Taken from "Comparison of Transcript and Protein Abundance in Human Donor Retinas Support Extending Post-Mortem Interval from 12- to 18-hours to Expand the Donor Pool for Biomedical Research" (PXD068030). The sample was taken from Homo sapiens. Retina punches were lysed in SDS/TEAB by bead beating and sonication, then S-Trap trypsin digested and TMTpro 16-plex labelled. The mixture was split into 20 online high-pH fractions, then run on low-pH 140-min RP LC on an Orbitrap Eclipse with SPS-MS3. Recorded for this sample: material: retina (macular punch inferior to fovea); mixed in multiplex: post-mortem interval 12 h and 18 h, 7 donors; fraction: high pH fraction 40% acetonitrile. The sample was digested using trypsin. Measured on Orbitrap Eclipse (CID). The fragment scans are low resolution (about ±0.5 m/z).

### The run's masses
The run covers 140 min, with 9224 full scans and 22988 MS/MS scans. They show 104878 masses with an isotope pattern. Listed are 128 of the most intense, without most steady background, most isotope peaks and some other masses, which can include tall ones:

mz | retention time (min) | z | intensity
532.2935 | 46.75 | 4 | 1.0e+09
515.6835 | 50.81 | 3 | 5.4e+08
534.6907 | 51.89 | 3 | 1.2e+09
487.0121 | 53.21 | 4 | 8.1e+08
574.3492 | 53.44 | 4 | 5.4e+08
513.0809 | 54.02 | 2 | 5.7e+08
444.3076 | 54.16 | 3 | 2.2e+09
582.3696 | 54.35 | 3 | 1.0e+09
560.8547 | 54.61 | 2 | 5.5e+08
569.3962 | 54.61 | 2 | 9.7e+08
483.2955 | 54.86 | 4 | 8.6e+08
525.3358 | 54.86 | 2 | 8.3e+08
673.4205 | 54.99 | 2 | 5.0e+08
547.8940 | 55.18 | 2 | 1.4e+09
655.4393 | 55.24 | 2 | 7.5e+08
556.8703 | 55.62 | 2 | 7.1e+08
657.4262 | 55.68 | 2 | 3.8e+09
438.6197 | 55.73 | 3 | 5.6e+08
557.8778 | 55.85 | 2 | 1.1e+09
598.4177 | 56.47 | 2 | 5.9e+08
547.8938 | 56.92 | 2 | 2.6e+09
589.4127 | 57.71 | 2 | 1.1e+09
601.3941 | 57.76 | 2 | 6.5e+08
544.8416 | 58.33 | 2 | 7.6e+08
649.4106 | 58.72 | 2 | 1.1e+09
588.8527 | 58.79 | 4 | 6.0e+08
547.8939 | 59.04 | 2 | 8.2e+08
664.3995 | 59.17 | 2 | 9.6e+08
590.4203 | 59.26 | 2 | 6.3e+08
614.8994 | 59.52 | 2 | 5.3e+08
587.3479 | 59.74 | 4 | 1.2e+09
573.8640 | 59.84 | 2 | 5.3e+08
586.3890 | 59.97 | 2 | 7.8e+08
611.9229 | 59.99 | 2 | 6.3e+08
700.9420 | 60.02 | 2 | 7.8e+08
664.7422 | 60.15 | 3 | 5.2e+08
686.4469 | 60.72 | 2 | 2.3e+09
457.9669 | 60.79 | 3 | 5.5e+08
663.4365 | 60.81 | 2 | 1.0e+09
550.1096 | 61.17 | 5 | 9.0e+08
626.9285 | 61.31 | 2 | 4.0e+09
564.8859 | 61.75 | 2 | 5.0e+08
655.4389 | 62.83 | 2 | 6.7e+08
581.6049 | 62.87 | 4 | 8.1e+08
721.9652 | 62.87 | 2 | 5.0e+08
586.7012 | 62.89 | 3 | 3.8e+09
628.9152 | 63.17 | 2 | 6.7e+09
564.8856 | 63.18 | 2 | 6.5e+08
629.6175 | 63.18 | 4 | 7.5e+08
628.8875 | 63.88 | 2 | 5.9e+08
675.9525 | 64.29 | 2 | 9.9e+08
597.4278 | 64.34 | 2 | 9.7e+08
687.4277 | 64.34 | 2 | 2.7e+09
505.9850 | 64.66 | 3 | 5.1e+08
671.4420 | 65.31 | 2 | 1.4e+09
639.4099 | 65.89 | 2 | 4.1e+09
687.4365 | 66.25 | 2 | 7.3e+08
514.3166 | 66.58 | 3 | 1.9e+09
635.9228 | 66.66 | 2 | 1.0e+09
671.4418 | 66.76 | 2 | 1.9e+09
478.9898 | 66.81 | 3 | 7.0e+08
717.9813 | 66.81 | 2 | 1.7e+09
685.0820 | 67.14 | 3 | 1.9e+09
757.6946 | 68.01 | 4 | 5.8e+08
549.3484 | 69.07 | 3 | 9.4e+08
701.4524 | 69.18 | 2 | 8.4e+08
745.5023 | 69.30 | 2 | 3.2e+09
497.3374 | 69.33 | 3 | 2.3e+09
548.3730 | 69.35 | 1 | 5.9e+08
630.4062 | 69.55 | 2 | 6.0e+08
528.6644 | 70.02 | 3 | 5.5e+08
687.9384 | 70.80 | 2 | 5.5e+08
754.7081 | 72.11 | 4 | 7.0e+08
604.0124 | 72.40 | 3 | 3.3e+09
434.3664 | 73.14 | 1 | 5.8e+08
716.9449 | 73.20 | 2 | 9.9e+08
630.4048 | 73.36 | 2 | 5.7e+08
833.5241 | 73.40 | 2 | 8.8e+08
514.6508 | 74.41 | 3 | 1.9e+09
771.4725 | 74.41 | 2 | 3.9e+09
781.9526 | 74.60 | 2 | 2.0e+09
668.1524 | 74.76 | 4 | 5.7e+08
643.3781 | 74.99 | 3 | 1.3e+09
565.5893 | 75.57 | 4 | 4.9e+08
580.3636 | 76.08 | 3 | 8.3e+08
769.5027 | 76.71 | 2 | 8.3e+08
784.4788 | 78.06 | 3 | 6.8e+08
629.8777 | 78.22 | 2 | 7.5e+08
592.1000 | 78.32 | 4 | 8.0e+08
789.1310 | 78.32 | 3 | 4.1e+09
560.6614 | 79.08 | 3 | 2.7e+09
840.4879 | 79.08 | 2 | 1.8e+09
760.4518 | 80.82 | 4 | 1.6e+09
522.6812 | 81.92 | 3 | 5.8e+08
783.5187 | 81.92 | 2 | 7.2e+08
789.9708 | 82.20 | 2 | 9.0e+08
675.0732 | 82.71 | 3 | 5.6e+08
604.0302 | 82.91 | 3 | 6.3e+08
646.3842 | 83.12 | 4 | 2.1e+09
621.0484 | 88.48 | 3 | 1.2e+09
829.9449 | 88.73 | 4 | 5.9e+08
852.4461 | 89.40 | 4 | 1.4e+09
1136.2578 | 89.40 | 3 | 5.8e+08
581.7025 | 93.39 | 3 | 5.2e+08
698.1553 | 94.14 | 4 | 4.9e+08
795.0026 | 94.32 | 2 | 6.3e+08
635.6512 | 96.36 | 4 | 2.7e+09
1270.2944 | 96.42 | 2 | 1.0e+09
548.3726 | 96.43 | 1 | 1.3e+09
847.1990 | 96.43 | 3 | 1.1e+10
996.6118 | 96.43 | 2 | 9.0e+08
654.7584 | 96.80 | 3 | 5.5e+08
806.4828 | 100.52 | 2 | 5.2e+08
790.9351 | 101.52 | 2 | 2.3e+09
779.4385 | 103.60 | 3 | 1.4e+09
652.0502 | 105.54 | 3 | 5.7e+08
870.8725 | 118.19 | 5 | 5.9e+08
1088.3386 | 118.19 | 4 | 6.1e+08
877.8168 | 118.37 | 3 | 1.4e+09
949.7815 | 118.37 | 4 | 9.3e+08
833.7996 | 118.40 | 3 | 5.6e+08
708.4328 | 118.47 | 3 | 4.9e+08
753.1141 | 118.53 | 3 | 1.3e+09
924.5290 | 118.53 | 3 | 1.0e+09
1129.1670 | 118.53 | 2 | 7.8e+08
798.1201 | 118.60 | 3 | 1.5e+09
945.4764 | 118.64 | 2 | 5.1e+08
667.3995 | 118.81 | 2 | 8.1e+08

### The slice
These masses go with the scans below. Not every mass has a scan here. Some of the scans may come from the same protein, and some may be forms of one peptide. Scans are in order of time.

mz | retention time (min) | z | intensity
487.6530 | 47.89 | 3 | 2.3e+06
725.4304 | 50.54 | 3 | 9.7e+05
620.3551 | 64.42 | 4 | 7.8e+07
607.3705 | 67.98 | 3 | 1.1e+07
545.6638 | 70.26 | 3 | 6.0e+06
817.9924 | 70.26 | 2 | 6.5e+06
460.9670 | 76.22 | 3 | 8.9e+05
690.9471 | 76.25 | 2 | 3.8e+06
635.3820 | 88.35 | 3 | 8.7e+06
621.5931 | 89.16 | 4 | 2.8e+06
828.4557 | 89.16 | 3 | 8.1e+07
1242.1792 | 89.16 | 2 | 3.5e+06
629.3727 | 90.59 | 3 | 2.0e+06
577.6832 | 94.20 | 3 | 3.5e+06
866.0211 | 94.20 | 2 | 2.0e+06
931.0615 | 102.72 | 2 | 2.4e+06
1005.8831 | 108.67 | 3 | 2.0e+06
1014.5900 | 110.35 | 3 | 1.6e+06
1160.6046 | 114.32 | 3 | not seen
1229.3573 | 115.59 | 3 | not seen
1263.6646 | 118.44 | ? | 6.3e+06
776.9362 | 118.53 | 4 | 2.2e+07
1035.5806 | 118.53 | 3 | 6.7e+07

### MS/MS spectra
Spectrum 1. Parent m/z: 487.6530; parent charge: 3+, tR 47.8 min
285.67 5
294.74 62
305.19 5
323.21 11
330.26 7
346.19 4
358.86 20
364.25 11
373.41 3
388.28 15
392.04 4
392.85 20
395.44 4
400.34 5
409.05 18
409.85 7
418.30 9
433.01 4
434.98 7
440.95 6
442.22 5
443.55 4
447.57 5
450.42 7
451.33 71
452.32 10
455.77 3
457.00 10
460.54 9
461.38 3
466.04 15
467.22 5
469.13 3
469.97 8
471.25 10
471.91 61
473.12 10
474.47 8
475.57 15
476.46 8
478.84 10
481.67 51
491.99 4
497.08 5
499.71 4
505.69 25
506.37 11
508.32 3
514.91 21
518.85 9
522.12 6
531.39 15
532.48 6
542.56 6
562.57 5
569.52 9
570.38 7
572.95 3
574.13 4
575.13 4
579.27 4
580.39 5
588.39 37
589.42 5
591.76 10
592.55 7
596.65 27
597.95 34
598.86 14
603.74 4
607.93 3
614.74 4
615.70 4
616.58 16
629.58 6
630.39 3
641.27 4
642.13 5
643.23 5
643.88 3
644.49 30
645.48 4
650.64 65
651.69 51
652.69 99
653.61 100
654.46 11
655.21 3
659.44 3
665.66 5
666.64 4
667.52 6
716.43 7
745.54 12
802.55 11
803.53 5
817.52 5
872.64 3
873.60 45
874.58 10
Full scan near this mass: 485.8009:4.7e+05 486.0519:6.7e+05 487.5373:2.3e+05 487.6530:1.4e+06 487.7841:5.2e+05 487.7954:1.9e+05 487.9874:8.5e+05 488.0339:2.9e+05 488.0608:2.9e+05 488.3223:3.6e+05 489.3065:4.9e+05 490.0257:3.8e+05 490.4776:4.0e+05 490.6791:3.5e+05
Peptide: [TMTpro]-ILITGAHK[TMTpro]
Certainty: almost certain
Marked peaks: [(294.74, "y2²⁺"), (358.86, "y4²⁺"), (364.25, "b4-H2O²⁺"), (392.85, "b5-H2O²⁺"), (418.30, "b1"), (451.33, "y1"), (452.32, "y1 M+1"), (466.04, "y6²⁺"), (481.67, "precursor-H2O³⁺"), (531.39, "b2"), (532.48, "b2 M+1"), (588.39, "y2"), (589.42, "y2 M+1"), (616.58, "a3"), (644.49, "b3"), (645.48, "b3 M+1"), (659.44, "y3"), (716.43, "y4"), (745.54, "b4"), (802.55, "b5"), (803.53, "b5 M+1"), (817.52, "y5"), (873.60, "b6"), (874.58, "b6 M+1")]

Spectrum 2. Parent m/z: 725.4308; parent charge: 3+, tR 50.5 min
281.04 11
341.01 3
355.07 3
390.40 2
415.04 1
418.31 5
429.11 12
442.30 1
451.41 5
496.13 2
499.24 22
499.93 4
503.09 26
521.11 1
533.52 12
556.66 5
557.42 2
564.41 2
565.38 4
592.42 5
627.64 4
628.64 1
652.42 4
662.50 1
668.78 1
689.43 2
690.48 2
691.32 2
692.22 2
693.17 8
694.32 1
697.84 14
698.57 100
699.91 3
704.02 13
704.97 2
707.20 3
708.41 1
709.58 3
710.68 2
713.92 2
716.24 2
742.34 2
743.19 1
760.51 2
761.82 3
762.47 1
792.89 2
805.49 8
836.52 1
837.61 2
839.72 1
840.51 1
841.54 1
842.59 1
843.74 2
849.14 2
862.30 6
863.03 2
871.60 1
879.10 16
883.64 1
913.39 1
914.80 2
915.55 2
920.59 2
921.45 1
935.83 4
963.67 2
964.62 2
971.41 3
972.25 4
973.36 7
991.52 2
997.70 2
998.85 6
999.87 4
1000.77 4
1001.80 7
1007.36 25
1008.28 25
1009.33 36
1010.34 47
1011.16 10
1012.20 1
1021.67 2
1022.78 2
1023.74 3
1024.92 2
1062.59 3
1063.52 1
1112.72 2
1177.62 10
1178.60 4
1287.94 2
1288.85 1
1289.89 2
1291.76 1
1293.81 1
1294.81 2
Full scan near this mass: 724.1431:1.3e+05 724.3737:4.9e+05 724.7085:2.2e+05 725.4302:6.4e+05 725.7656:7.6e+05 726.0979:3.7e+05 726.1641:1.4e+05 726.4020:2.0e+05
Peptide: [TMTpro]-LFSGPNAAN[Deamidated]NK[TMTpro]K[TMTpro]
Certainty: highly likely
Close rivals: [TMTpro]-LFSGPNAANN[Deamidated]K[TMTpro]K[TMTpro] [less likely]
Positional isomers that this scan does not fully resolve.
Marked peaks, assuming the first: [(418.31, "b1"), (451.41, "y1"), (499.24, "y3²⁺"), (565.38, "b2"), (592.42, "y5²⁺"), (652.42, "b3"), (709.58, "b4"), (805.49, "y10²⁺"), (879.10, "y11²⁺"), (991.52, "b7"), (997.70, "y3"), (1062.59, "b8"), (1063.52, "b8 M+1"), (1177.62, "b9"), (1178.60, "b9 M+1")]

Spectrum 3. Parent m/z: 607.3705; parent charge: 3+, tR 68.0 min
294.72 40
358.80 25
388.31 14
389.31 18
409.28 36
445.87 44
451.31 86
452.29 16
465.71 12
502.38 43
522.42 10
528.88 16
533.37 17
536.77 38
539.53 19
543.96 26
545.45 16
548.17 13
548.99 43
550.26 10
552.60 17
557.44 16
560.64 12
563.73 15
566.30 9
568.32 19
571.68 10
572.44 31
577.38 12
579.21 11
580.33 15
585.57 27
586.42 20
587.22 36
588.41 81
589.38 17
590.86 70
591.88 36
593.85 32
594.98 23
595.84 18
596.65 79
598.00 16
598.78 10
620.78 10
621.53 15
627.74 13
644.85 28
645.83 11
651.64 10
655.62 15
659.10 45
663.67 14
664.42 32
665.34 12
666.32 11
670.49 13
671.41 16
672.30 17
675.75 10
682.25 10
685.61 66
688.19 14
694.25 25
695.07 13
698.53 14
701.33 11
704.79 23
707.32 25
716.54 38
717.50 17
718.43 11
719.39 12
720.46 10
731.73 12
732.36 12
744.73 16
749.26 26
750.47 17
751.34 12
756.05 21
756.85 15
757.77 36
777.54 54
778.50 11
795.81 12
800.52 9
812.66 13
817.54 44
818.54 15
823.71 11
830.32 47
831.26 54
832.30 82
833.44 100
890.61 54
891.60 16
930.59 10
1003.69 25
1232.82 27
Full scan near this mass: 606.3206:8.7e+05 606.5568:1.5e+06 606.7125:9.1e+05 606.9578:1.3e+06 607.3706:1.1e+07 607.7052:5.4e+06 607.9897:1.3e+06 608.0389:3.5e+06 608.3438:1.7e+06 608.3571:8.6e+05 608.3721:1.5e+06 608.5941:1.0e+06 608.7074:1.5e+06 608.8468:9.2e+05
Relative to scan 1, the neutral mass is about 359.15 Da heavier. The peaks in common include that scan's y1, y2, y2²⁺, y4 and y5. Moved by the same mass: scan 1's b1 to 777.54 (b4 here), b2 to 890.61 (b5 here), b3 to 1003.69 (b6 here), b6 to 1232.82 (b9 here).
Peptide: [TMTpro]-EVMILITGAHK[TMTpro]
Certainty: almost certain
Marked peaks: [(294.72, "y2²⁺"), (409.28, "y5²⁺"), (445.87, "b5²⁺"), (451.31, "y1"), (452.29, "y1 M+1"), (502.38, "b6²⁺"), (522.42, "y7²⁺"), (533.37, "b2"), (572.44, "b8-H2O²⁺"), (579.21, "y8²⁺"), (588.41, "y2"), (589.38, "y2 M+1"), (664.42, "b3"), (665.34, "b3 M+1"), (685.61, "b10²⁺"), (694.25, "y10²⁺"), (716.54, "y4"), (717.50, "y4 M+1"), (777.54, "b4"), (778.50, "b4 M+1"), (817.54, "y5"), (818.54, "y5 M+1"), (890.61, "b5"), (891.60, "b5 M+1"), (930.59, "y6"), (1003.69, "b6"), (1232.82, "b9")]

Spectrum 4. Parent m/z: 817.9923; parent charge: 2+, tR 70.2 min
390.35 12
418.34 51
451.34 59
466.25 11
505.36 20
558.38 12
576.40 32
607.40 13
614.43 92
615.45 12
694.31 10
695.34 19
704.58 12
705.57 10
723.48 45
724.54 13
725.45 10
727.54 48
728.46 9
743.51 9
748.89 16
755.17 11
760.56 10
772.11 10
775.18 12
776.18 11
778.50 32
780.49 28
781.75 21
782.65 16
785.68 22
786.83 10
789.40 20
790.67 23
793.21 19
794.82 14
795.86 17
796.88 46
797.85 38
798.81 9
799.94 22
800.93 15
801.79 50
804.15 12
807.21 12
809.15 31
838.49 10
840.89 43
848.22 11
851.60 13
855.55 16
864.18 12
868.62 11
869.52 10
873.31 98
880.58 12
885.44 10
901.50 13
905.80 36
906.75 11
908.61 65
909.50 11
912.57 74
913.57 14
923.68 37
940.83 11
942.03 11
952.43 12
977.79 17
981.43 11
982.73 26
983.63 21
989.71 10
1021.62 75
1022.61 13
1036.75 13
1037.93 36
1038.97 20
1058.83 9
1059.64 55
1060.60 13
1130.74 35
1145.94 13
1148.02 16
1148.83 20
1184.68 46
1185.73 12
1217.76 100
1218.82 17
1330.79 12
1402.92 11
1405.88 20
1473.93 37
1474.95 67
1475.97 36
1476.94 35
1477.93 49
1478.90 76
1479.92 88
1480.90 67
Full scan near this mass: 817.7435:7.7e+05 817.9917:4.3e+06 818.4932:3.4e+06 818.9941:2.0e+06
Peptide: [TMTpro]-LSAFGQIYK[TMTpro]
Certainty: almost certain
Marked peaks: [(390.35, "a1"), (418.34, "b1"), (451.34, "y1"), (505.36, "b2"), (558.38, "b3-H2O"), (576.40, "b3"), (614.43, "y2"), (615.45, "y2 M+1"), (723.48, "b4"), (724.54, "b4 M+1"), (727.54, "y3"), (728.46, "y3 M+1"), (780.49, "b5"), (809.15, "precursor-H2O²⁺"), (838.49, "y4-NH3"), (855.55, "y4"), (880.58, "a6"), (908.61, "b6"), (909.50, "b6 M+1"), (912.57, "y5"), (913.57, "y5 M+1"), (1021.62, "b7"), (1022.61, "b7 M+1"), (1059.64, "y6"), (1060.60, "y6 M+1"), (1130.74, "y7"), (1184.68, "b8"), (1185.73, "b8 M+1"), (1217.76, "y8"), (1218.82, "y8 M+1")]

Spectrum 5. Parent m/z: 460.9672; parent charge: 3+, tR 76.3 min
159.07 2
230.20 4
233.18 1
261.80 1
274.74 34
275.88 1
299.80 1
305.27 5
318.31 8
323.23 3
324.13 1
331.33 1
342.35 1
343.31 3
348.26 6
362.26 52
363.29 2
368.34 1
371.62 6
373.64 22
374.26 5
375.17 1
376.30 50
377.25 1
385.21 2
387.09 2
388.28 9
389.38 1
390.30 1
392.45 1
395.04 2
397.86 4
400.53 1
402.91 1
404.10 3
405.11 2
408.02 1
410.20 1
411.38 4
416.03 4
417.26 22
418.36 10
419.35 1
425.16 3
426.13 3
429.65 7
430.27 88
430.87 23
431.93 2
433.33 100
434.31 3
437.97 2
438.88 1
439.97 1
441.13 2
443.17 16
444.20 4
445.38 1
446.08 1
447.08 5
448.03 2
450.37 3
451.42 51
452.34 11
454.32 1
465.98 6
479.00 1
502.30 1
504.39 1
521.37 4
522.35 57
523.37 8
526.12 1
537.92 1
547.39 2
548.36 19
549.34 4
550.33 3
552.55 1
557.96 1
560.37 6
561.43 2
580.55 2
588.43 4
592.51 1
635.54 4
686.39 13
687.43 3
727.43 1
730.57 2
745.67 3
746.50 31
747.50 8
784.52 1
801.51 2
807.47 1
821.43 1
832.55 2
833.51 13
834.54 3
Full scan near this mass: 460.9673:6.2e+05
Peptide: [TMTpro]-LAAWLAK[TMTpro]
Certainty: almost certain
Marked peaks: [(318.31, "y3²⁺"), (373.64, "b4²⁺"), (411.38, "y4²⁺"), (430.27, "b5²⁺"), (433.33, "y1-H2O"), (451.42, "y1"), (452.34, "y1 M+1"), (522.35, "y2"), (523.37, "y2 M+1"), (560.37, "b3"), (561.43, "b3 M+1"), (635.54, "y3"), (746.50, "b4"), (747.50, "b4 M+1")]

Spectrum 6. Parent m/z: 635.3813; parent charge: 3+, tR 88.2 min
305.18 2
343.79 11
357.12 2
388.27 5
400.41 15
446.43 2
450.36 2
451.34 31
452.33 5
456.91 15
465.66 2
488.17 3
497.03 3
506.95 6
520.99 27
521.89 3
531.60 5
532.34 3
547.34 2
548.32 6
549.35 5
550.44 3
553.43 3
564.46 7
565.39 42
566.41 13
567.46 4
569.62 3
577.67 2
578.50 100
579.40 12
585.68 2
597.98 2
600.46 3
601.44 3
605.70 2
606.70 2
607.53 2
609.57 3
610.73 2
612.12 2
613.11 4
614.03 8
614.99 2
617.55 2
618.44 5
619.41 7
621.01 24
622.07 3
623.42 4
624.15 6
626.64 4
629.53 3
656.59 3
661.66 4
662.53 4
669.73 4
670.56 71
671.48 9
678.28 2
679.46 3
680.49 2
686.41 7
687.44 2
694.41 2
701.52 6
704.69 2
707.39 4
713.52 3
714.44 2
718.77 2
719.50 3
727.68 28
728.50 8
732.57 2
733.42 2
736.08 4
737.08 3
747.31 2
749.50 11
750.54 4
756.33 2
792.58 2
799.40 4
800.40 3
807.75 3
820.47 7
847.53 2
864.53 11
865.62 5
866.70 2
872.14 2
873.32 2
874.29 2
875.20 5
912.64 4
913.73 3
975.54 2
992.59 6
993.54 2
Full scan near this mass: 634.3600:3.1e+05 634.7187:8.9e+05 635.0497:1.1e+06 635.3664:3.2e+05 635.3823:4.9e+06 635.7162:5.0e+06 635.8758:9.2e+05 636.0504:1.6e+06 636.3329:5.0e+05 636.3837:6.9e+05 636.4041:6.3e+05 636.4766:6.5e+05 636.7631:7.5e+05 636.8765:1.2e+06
Peptide: [TMTpro]-MLHLLQDLANK[TMTpro]
Certainty: almost certain
Marked peaks: [(343.79, "b3²⁺"), (400.41, "b4²⁺"), (451.34, "y1"), (452.33, "y1 M+1"), (456.91, "b5²⁺"), (520.99, "b6²⁺"), (565.39, "y2"), (566.41, "y2 M+1"), (578.50, "b7²⁺"), (670.56, "b9²⁺"), (686.41, "b3"), (687.44, "b3 M+1"), (727.68, "b10²⁺"), (749.50, "y4"), (750.54, "y4 M+1"), (864.53, "y5"), (865.62, "y5 M+1"), (912.64, "b5"), (913.73, "b5 M+1"), (992.59, "y6"), (993.54, "y6 M+1")]

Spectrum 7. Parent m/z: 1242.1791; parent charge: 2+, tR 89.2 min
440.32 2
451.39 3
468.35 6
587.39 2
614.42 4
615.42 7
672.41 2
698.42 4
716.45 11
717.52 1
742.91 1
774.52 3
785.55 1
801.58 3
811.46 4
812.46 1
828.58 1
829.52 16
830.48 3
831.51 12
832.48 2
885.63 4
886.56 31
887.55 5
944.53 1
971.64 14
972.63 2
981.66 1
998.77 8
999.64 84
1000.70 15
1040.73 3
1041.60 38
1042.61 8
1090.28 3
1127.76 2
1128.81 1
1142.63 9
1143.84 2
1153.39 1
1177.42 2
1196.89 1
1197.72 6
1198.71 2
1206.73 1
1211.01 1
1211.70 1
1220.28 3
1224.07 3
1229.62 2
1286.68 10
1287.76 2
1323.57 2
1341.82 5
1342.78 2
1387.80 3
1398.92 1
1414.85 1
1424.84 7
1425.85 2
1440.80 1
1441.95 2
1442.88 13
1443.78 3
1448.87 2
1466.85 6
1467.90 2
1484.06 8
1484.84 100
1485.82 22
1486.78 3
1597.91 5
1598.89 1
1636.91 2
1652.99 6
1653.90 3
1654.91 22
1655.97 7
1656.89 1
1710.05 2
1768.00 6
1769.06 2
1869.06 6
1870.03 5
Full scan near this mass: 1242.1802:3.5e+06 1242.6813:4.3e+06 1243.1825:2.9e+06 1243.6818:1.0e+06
Peptide: [TMTpro]-YFTLGLPTGSTPLGC[Carbamidomethyl]YK[TMTpro]
Certainty: almost certain
Marked peaks: [(451.39, "y1"), (468.35, "b1"), (614.42, "y2"), (615.42, "b2"), (698.42, "b3-H2O"), (716.45, "b3"), (717.52, "b3 M+1"), (774.52, "y3"), (801.58, "a4"), (811.46, "b4-H2O"), (812.46, "b4-H2O M+1"), (829.52, "b4"), (830.48, "b4 M+1"), (831.51, "y4"), (832.48, "y4 M+1"), (886.56, "b5"), (887.55, "b5 M+1"), (944.53, "y5"), (971.64, "a6"), (981.66, "b6-H2O"), (999.64, "b6"), (1000.70, "b6 M+1"), (1041.60, "y6"), (1042.61, "y6 M+1"), (1142.63, "y7"), (1197.72, "b8"), (1198.71, "b8 M+1"), (1286.68, "y9"), (1287.76, "y9 M+1"), (1341.82, "b10"), (1342.78, "b10 M+1"), (1387.80, "y10"), (1424.84, "b11-H2O"), (1442.88, "b11"), (1443.78, "b11 M+1"), (1466.85, "y11-H2O"), (1467.90, "y11-H2O M+1"), (1484.84, "y11"), (1485.82, "y11 M+1"), (1597.91, "y12"), (1598.89, "y12 M+1"), (1652.99, "b13"), (1653.90, "b13 M+1"), (1654.91, "y13"), (1655.97, "y13 M+1"), (1768.00, "y14"), (1769.06, "y14 M+1"), (1869.06, "y15"), (1870.03, "b15")]

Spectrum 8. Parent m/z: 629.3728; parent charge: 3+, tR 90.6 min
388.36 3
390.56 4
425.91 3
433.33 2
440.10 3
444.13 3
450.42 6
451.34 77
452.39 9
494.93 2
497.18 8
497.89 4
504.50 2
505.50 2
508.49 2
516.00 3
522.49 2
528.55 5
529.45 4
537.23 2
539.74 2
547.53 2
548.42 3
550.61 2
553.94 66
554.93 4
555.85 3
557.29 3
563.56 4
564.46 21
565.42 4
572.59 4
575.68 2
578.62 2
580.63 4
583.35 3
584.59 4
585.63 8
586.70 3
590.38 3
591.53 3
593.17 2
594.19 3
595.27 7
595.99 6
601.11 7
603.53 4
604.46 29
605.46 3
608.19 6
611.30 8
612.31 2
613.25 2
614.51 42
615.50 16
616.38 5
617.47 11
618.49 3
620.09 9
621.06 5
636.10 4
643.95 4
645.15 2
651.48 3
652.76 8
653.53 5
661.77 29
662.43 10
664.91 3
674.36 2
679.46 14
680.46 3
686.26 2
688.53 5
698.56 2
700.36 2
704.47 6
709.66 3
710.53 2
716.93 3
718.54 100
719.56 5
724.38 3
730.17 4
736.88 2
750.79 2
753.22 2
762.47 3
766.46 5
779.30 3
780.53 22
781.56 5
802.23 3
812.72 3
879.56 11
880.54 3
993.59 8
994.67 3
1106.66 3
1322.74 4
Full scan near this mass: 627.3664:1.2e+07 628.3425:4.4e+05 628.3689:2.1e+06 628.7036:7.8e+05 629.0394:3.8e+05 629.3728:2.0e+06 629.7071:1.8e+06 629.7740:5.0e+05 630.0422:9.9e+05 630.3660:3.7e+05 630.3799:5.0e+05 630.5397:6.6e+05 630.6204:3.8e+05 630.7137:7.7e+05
Peptide: [TMTpro]-QWFINITDIK[TMTpro]
Certainty: almost certain
Marked peaks: [(451.34, "y1"), (452.39, "y1 M+1"), (497.18, "b5²⁺"), (553.94, "b6²⁺"), (564.46, "y2"), (565.42, "y2 M+1"), (604.46, "b7²⁺"), (652.76, "b8-H2O²⁺"), (661.77, "b8²⁺"), (679.46, "y3"), (680.46, "y3 M+1"), (718.54, "b9²⁺"), (762.47, "y4-H2O"), (766.46, "b3"), (780.53, "y4"), (781.56, "y4 M+1"), (879.56, "b4"), (880.54, "b4 M+1"), (993.59, "b5"), (994.67, "b5 M+1"), (1106.66, "b6"), (1322.74, "b8")]

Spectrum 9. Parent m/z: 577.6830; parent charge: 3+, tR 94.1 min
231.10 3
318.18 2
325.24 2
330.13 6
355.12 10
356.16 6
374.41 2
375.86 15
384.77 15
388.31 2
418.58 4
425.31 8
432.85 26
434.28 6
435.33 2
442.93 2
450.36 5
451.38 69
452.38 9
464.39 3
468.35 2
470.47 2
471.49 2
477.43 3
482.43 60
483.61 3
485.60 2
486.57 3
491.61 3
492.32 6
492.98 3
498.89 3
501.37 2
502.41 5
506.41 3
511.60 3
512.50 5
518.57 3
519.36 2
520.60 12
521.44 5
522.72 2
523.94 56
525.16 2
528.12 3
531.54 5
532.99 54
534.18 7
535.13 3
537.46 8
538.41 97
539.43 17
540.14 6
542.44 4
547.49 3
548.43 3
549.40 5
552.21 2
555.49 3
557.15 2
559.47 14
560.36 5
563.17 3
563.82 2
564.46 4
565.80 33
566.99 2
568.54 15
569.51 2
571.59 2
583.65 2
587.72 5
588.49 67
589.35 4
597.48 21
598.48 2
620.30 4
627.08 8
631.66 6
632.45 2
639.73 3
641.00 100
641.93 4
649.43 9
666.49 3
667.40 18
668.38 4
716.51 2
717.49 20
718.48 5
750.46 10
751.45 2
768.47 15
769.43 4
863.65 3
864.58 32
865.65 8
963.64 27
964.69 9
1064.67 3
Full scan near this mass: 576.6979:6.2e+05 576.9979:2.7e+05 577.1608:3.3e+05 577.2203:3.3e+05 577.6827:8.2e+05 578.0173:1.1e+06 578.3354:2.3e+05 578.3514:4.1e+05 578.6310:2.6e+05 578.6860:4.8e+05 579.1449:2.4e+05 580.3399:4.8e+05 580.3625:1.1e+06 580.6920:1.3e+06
Peptide: [TMTpro]-LLWFVTESK[TMTpro]
Certainty: almost certain
Marked peaks: [(375.86, "y4-H2O²⁺"), (384.77, "y4²⁺"), (425.31, "y5-H2O²⁺"), (432.85, "b4²⁺"), (451.38, "y1"), (452.38, "y1 M+1"), (482.43, "b5²⁺"), (523.94, "b6-H2O²⁺"), (532.99, "b6²⁺"), (538.41, "y2"), (539.43, "y2 M+1"), (588.49, "b7-H2O²⁺"), (597.48, "b7²⁺"), (641.00, "b8²⁺"), (649.43, "y3-H2O"), (667.40, "y3"), (668.38, "y3 M+1"), (717.49, "b3"), (718.48, "b3 M+1"), (750.46, "y4-H2O"), (768.47, "y4"), (769.43, "y4 M+1"), (864.58, "b4"), (865.65, "b4 M+1"), (963.64, "b5"), (964.69, "b5 M+1"), (1064.67, "b6")]

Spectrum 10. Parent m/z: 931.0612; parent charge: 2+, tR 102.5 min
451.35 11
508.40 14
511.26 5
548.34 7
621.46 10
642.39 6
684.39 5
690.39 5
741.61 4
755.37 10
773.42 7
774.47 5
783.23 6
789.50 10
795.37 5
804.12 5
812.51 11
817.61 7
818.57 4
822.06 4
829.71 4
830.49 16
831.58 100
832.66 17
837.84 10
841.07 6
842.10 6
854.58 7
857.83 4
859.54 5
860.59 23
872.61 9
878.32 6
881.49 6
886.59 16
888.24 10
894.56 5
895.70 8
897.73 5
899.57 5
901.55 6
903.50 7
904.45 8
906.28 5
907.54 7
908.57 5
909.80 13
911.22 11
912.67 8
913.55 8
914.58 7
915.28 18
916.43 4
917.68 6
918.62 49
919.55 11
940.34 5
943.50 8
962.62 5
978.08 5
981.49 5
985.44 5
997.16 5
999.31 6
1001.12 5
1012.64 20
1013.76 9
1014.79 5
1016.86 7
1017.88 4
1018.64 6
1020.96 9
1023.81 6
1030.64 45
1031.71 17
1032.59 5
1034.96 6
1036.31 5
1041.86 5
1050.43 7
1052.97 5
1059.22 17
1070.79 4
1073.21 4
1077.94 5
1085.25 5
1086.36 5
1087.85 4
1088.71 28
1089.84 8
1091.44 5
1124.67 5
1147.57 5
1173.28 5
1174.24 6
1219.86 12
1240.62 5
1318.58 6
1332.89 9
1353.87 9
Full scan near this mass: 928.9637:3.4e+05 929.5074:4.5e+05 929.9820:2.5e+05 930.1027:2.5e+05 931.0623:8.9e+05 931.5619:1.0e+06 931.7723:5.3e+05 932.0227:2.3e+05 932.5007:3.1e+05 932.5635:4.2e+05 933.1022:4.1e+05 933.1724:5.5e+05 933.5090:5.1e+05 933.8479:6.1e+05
Peptide: SALASVIMGLSPILGK[TMTpro]
Certainty: almost certain
Marked peaks: [(451.35, "y1"), (508.40, "y2"), (511.26, "b6-H2O"), (621.46, "y3"), (642.39, "b7"), (755.37, "b8-H2O"), (773.42, "b8"), (774.47, "b8 M+1"), (812.51, "b9-H2O"), (830.49, "b9"), (831.58, "y5"), (832.66, "y5 M+1"), (918.62, "y6"), (919.55, "y6 M+1"), (943.50, "b10"), (1012.64, "b11-H2O"), (1013.76, "b11-H2O M+1"), (1030.64, "b11"), (1031.71, "y7"), (1032.59, "y7 M+1"), (1070.79, "y8-H2O"), (1088.71, "y8"), (1089.84, "y8 M+1"), (1219.86, "y9"), (1332.89, "y10"), (1353.87, "b14")]

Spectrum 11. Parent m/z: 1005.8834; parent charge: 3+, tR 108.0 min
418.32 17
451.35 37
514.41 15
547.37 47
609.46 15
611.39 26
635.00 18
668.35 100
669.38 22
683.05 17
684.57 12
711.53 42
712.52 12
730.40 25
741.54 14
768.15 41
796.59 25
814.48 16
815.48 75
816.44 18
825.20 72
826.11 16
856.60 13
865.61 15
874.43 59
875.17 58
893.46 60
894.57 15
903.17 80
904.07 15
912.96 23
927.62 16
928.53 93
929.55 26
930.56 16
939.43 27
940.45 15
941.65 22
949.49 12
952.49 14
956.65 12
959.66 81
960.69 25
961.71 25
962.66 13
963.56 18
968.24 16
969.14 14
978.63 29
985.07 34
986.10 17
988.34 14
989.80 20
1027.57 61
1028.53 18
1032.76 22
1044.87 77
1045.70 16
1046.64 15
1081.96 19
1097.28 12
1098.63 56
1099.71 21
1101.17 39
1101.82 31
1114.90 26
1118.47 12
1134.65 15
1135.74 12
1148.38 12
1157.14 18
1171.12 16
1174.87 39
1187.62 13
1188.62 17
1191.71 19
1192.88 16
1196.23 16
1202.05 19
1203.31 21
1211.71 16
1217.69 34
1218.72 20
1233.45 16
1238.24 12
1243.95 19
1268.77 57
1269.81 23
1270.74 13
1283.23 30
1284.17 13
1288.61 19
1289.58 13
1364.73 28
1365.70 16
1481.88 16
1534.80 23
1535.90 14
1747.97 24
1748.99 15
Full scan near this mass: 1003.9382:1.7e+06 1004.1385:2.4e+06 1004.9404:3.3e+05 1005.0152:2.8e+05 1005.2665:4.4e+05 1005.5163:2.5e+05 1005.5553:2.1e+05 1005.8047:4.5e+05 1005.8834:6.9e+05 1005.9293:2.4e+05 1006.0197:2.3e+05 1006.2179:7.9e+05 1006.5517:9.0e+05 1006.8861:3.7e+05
Peptide: [TMTpro]-LEPGSVC[Carbamidomethyl]AVFGLGGVGLAVIM[Oxidation]GC[Carbamidomethyl]K[TMTpro]
Certainty: almost certain
Marked peaks: [(418.32, "b1"), (451.35, "y1"), (514.41, "y6²⁺"), (547.37, "b2"), (611.39, "y2"), (635.00, "y9²⁺"), (668.35, "y3"), (669.38, "y3 M+1"), (684.57, "y10²⁺"), (711.53, "b11²⁺"), (741.54, "y12²⁺"), (768.15, "b12²⁺"), (796.59, "b13²⁺"), (815.48, "y4"), (816.44, "y4 M+1"), (825.20, "b14²⁺"), (865.61, "b15-H2O²⁺"), (874.43, "b15²⁺"), (903.17, "b16²⁺"), (928.53, "y5"), (929.55, "y5 M+1"), (949.49, "y16²⁺"), (959.66, "b17²⁺"), (985.07, "y17²⁺"), (1027.57, "y6"), (1028.53, "y6 M+1"), (1044.87, "b19²⁺"), (1098.63, "y7"), (1099.71, "y7 M+1"), (1101.17, "b20²⁺"), (1114.90, "y19²⁺"), (1174.87, "b21²⁺"), (1203.31, "b22²⁺"), (1211.71, "y8"), (1217.69, "b9"), (1218.72, "b9 M+1"), (1268.77, "y9"), (1269.81, "y9 M+1"), (1283.23, "b23²⁺"), (1364.73, "b10"), (1365.70, "b10 M+1"), (1481.88, "y12"), (1534.80, "b12"), (1535.90, "b12 M+1"), (1747.97, "b15"), (1748.99, "b15 M+1")]

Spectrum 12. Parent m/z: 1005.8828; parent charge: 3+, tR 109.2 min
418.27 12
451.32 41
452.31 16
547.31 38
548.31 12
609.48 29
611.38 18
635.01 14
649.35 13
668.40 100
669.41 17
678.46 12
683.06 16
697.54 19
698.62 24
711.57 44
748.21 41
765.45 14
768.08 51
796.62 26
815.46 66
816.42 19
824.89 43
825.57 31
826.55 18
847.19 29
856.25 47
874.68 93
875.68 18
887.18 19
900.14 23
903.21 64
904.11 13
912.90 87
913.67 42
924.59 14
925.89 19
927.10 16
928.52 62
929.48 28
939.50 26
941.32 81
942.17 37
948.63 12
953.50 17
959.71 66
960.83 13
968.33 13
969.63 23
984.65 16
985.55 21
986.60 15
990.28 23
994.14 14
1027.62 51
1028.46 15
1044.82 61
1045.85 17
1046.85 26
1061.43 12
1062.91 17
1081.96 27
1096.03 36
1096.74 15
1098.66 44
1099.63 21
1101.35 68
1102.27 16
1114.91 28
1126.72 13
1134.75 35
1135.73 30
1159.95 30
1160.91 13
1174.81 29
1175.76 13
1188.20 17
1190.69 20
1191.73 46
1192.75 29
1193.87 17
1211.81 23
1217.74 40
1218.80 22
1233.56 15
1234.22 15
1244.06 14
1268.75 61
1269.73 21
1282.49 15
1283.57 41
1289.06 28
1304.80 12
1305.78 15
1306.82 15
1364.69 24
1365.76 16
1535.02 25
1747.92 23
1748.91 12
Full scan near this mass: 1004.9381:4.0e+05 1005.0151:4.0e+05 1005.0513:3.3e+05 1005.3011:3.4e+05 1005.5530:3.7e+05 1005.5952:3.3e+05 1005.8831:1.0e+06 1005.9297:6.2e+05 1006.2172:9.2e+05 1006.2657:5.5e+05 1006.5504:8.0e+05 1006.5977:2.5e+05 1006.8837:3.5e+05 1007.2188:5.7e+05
Same precursor as scan 11. Recurring here: that scan's y4, y5, y6, y7, y8, y9, y9²⁺ and y19²⁺.
Peptide: [TMTpro]-LEPGSVC[Carbamidomethyl]AVFGLGGVGLAVIM[Oxidation]GC[Carbamidomethyl]K[TMTpro]
Certainty: almost certain
Marked peaks: [(418.27, "b1"), (451.32, "y1"), (452.31, "y1 M+1"), (547.31, "b2"), (548.31, "b2 M+1"), (611.38, "y2"), (635.01, "y9²⁺"), (668.40, "y3"), (669.41, "y3 M+1"), (768.08, "b12²⁺"), (796.62, "b13²⁺"), (815.46, "y4"), (816.42, "y4 M+1"), (824.89, "b14²⁺"), (874.68, "b15²⁺"), (900.14, "y15²⁺"), (903.21, "b16²⁺"), (928.52, "y5"), (929.48, "y5 M+1"), (959.71, "b17²⁺"), (1027.62, "y6"), (1028.46, "y6 M+1"), (1044.82, "b19²⁺"), (1098.66, "y7"), (1099.63, "y7 M+1"), (1101.35, "b20²⁺"), (1114.91, "y19²⁺"), (1174.81, "b21²⁺"), (1211.81, "y8"), (1217.74, "b9"), (1218.80, "b9 M+1"), (1268.75, "y9"), (1269.73, "y9 M+1"), (1283.57, "b23²⁺"), (1364.69, "b10"), (1365.76, "b10 M+1"), (1535.02, "b12"), (1747.92, "b15"), (1748.91, "b15 M+1")]

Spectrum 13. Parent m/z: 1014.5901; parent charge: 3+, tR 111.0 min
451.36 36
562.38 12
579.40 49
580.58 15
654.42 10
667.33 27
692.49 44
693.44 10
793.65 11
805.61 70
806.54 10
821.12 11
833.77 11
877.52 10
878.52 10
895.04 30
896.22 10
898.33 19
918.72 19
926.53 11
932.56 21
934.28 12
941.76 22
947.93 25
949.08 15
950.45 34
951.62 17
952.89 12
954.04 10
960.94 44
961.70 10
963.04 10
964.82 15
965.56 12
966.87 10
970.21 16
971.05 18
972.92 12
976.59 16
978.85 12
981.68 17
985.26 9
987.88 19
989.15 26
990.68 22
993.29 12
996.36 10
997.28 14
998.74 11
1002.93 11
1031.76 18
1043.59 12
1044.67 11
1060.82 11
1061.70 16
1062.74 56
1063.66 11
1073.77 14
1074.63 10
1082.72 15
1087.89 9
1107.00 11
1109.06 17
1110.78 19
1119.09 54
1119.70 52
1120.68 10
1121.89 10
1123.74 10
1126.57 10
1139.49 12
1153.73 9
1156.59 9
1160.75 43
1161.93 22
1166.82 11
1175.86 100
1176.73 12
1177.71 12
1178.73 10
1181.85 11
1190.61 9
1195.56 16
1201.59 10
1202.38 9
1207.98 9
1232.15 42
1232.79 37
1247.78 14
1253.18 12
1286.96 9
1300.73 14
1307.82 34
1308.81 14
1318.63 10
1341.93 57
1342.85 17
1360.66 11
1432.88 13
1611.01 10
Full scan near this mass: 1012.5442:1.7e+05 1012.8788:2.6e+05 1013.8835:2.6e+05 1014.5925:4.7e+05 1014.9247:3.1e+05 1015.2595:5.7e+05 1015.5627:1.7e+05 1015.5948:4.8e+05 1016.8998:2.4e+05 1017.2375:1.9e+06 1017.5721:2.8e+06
Peptide: [TMTpro]-QYAPLLAVFSSQGQSELILLQK[TMTpro]
Certainty: almost certain
Marked peaks: [(451.36, "y1"), (562.38, "y2-NH3"), (579.40, "y2"), (580.58, "y2 M+1"), (667.33, "b3"), (692.49, "y3"), (693.44, "y3 M+1"), (805.61, "y4"), (806.54, "y4 M+1"), (877.52, "b5"), (918.72, "y5"), (932.56, "b15-H2O²⁺ or y14-H2O²⁺"), (941.76, "y14²⁺ or b15²⁺"), (990.68, "b6"), (1031.76, "y6"), (1061.70, "b7"), (1062.74, "b17²⁺"), (1119.09, "b18²⁺"), (1160.75, "y7 or b8"), (1166.82, "b19-H2O²⁺"), (1175.86, "b19²⁺"), (1232.15, "b20²⁺"), (1247.78, "y8"), (1307.82, "b9"), (1308.81, "b9 M+1"), (1432.88, "y10")]

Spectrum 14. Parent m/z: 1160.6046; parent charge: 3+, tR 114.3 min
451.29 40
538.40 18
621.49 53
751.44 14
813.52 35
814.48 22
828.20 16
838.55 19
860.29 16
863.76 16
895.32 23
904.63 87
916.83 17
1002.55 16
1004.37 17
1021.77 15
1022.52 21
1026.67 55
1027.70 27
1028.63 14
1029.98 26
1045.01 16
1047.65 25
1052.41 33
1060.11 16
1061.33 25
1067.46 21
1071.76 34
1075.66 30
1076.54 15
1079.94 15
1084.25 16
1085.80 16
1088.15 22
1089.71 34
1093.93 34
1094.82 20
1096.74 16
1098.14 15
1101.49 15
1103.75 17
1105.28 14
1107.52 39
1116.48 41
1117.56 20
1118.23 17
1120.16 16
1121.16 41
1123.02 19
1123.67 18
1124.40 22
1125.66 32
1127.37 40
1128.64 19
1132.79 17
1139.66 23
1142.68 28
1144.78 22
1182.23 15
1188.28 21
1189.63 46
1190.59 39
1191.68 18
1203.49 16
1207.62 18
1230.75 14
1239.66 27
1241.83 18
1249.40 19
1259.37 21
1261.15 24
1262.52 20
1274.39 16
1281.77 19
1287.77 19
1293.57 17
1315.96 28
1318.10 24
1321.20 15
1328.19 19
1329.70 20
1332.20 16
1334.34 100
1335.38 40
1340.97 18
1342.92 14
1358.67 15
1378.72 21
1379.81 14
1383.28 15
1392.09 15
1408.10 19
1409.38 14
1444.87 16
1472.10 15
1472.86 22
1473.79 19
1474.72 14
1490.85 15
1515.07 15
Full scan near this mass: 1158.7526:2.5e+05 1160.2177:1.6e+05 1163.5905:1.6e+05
Peptide: [TMTpro]-MLIVADGANPWSISSC[Carbamidomethyl]DAFLN[Deamidated]VFQSK[TMTpro]
Certainty: less likely
Close rivals: [TMTpro]-MLIVADGANPWSISSC[Carbamidomethyl]DAFLNVFQSK[TMTpro] via the M+1 peak [less likely]; [TMTpro]-MLIVADGAN[Deamidated]PWSISSC[Carbamidomethyl]DAFLNVFQSK[TMTpro] [less likely]
Marked peaks, assuming the first: [(451.29, "y1"), (538.40, "y2"), (813.52, "y4"), (814.48, "y4 M+1"), (904.63, "y13²⁺"), (1075.66, "b8"), (1076.54, "b8 M+1"), (1123.67, "y7-NH3"), (1189.63, "b9"), (1190.59, "b9 M+1"), (1287.77, "y8"), (1334.34, "b22²⁺"), (1358.67, "y9"), (1472.10, "b24²⁺"), (1472.86, "b11")]

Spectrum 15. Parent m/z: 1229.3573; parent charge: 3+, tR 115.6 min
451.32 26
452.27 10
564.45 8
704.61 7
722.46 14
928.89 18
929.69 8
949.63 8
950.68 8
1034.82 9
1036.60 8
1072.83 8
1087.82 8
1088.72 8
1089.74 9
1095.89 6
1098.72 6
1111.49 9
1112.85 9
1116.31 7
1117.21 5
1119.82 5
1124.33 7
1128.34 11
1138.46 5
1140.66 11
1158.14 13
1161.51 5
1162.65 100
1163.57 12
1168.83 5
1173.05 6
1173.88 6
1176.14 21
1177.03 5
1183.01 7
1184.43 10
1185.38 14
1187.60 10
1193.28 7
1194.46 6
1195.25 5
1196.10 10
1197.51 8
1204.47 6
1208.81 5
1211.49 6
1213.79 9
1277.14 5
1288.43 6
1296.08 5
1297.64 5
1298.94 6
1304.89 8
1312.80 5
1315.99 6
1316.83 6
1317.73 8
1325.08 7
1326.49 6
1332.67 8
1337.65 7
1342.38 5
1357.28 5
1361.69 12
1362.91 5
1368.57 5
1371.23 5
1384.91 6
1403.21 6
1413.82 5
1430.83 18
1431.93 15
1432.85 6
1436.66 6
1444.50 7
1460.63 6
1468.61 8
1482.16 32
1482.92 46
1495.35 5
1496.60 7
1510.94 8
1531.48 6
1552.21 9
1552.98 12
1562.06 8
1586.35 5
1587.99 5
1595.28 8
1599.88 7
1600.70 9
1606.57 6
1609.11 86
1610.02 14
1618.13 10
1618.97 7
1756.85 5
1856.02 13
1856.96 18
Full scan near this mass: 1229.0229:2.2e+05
Peptide: [TMTpro]-LLEQGLETQNPTQVGTALQVFYNLGTLK[TMTpro] via the M+2 peak
Certainty: more likely than not
Marked peaks: [(451.32, "y1"), (452.27, "y1 M+1"), (564.45, "y2"), (722.46, "y4"), (928.89, "b14²⁺"), (949.63, "y6"), (1087.82, "b7"), (1112.85, "y7"), (1184.43, "y19²⁺"), (1413.82, "b10-NH3"), (1430.83, "b10"), (1431.93, "b10 M+1"), (1482.16, "b24²⁺"), (1599.88, "y11"), (1756.85, "b13"), (1856.02, "b14"), (1856.96, "b14 M+1")]

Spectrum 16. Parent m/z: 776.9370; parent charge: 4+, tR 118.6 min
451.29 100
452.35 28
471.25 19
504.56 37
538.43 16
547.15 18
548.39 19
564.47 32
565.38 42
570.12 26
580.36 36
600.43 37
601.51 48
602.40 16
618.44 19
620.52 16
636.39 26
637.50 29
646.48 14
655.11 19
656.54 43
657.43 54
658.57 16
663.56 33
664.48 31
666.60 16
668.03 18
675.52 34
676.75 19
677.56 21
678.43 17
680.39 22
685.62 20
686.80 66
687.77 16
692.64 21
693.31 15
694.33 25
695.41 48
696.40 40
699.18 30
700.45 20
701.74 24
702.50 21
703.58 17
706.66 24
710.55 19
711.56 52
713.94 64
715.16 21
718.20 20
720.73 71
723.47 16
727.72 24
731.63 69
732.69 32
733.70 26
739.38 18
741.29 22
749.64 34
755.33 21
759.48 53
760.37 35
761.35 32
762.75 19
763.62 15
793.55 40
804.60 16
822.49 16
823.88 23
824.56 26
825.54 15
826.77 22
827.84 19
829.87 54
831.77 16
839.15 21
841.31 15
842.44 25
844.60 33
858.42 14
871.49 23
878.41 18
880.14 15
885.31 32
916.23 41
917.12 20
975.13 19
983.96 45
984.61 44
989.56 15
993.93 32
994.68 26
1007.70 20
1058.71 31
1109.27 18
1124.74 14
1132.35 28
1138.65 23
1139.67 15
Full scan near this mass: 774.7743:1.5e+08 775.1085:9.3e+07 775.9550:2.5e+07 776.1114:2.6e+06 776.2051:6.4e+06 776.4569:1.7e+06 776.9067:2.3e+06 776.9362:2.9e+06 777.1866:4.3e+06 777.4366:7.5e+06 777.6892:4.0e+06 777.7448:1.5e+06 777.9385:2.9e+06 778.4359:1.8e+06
Peptide: [TMTpro]-LAIIEYMPLLAGQLGVEFFDEK[TMTpro]
Certainty: almost certain
Marked peaks: [(451.29, "y1"), (452.35, "y1 M+1"), (580.36, "y2"), (695.41, "y3"), (822.49, "y12²⁺"), (842.44, "y4"), (844.60, "b5"), (916.23, "b14²⁺"), (983.96, "y15²⁺"), (989.56, "y5"), (1007.70, "b6"), (1058.71, "b17²⁺"), (1132.35, "b18²⁺"), (1138.65, "b7"), (1139.67, "b7 M+1")]

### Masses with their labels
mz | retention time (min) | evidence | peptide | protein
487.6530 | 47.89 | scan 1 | [TMTpro]-ILITGAHK[TMTpro] | GNPDA1 (or a close relative)
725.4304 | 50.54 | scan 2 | [TMTpro]-LFSGPNAAN[Deamidated]NK[TMTpro]K[TMTpro] (site uncertain) | STRBP
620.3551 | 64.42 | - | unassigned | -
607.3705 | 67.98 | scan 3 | [TMTpro]-EVMILITGAHK[TMTpro] | GNPDA1 (or a close relative)
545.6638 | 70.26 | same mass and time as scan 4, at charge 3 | [TMTpro]-LSAFGQIYK[TMTpro] | STRBP
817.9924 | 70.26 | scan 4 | [TMTpro]-LSAFGQIYK[TMTpro] | STRBP
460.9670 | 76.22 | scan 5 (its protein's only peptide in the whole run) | [TMTpro]-LAAWLAK[TMTpro] | CTSF (rests on one peptide)
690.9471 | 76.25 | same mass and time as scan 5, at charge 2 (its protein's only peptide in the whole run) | [TMTpro]-LAAWLAK[TMTpro] | CTSF (rests on one peptide)
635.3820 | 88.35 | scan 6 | [TMTpro]-MLHLLQDLANK[TMTpro] | IARS2
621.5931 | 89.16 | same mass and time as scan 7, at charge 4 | [TMTpro]-YFTLGLPTGSTPLGC[Carbamidomethyl]YK[TMTpro] | GNPDA1 (or a close relative)
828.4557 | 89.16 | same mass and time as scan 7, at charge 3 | [TMTpro]-YFTLGLPTGSTPLGC[Carbamidomethyl]YK[TMTpro] | GNPDA1 (or a close relative)
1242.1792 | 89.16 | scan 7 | [TMTpro]-YFTLGLPTGSTPLGC[Carbamidomethyl]YK[TMTpro] | GNPDA1 (or a close relative)
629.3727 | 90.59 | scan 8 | [TMTpro]-QWFINITDIK[TMTpro] | IARS2
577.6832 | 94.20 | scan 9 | [TMTpro]-LLWFVTESK[TMTpro] | DIP2C
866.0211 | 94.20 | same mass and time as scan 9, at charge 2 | [TMTpro]-LLWFVTESK[TMTpro] | DIP2C
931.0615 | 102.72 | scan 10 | SALASVIMGLSPILGK[TMTpro] | PPP2R1A
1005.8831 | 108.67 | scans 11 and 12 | [TMTpro]-LEPGSVC[Carbamidomethyl]AVFGLGGVGLAVIM[Oxidation]GC[Carbamidomethyl]K[TMTpro] | ADH5
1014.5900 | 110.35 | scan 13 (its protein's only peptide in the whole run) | [TMTpro]-QYAPLLAVFSSQGQSELILLQK[TMTpro] | BZW2 (rests on one peptide)
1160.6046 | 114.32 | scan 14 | [TMTpro]-MLIVADGANPWSISSC[Carbamidomethyl]DAFLN[Deamidated]VFQSK[TMTpro] (only a guess) | DIP2C, if the peptide is right
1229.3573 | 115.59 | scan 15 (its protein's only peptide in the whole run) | [TMTpro]-LLEQGLETQNPTQVGTALQVFYNLGTLK[TMTpro] via the M+2 peak (uncertain) | COG5, if the peptide is right (rests on one peptide)
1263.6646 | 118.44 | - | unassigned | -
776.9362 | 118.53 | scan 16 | [TMTpro]-LAIIEYMPLLAGQLGVEFFDEK[TMTpro] | PPP2R1A (or a close relative)
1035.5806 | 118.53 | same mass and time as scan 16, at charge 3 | [TMTpro]-LAIIEYMPLLAGQLGVEFFDEK[TMTpro] | PPP2R1A (or a close relative)

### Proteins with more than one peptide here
- Scans 1, 3 and 7: 3 peptides of Glucosamine-6-phosphate deaminase 1 (GNPDA1, P46926). These scans cover residues 34-50 and 198-208 of its 289 residues. Each could also come from a close relative.
- Scans 2 and 4: 2 peptides of Spermatid perinuclear RNA-binding protein (STRBP, Q96SI9). These scans cover residues 316-324 and 574-585 of its 672 residues.
- Scans 6 and 8: 2 peptides of Isoleucine--tRNA ligase, mitochondrial (IARS2, Q9NSE4). These scans cover residues 480-489 and 759-769 of its 1012 residues.
- Scans 10 and 16: 2 peptides of Serine/threonine-protein phosphatase 2A 65 kDa regulatory subunit A alpha isoform (PPP2R1A, P30153). These scans cover residues 343-358 and 421-442 of its 589 residues. 1 of the peptides could also come from a close relative.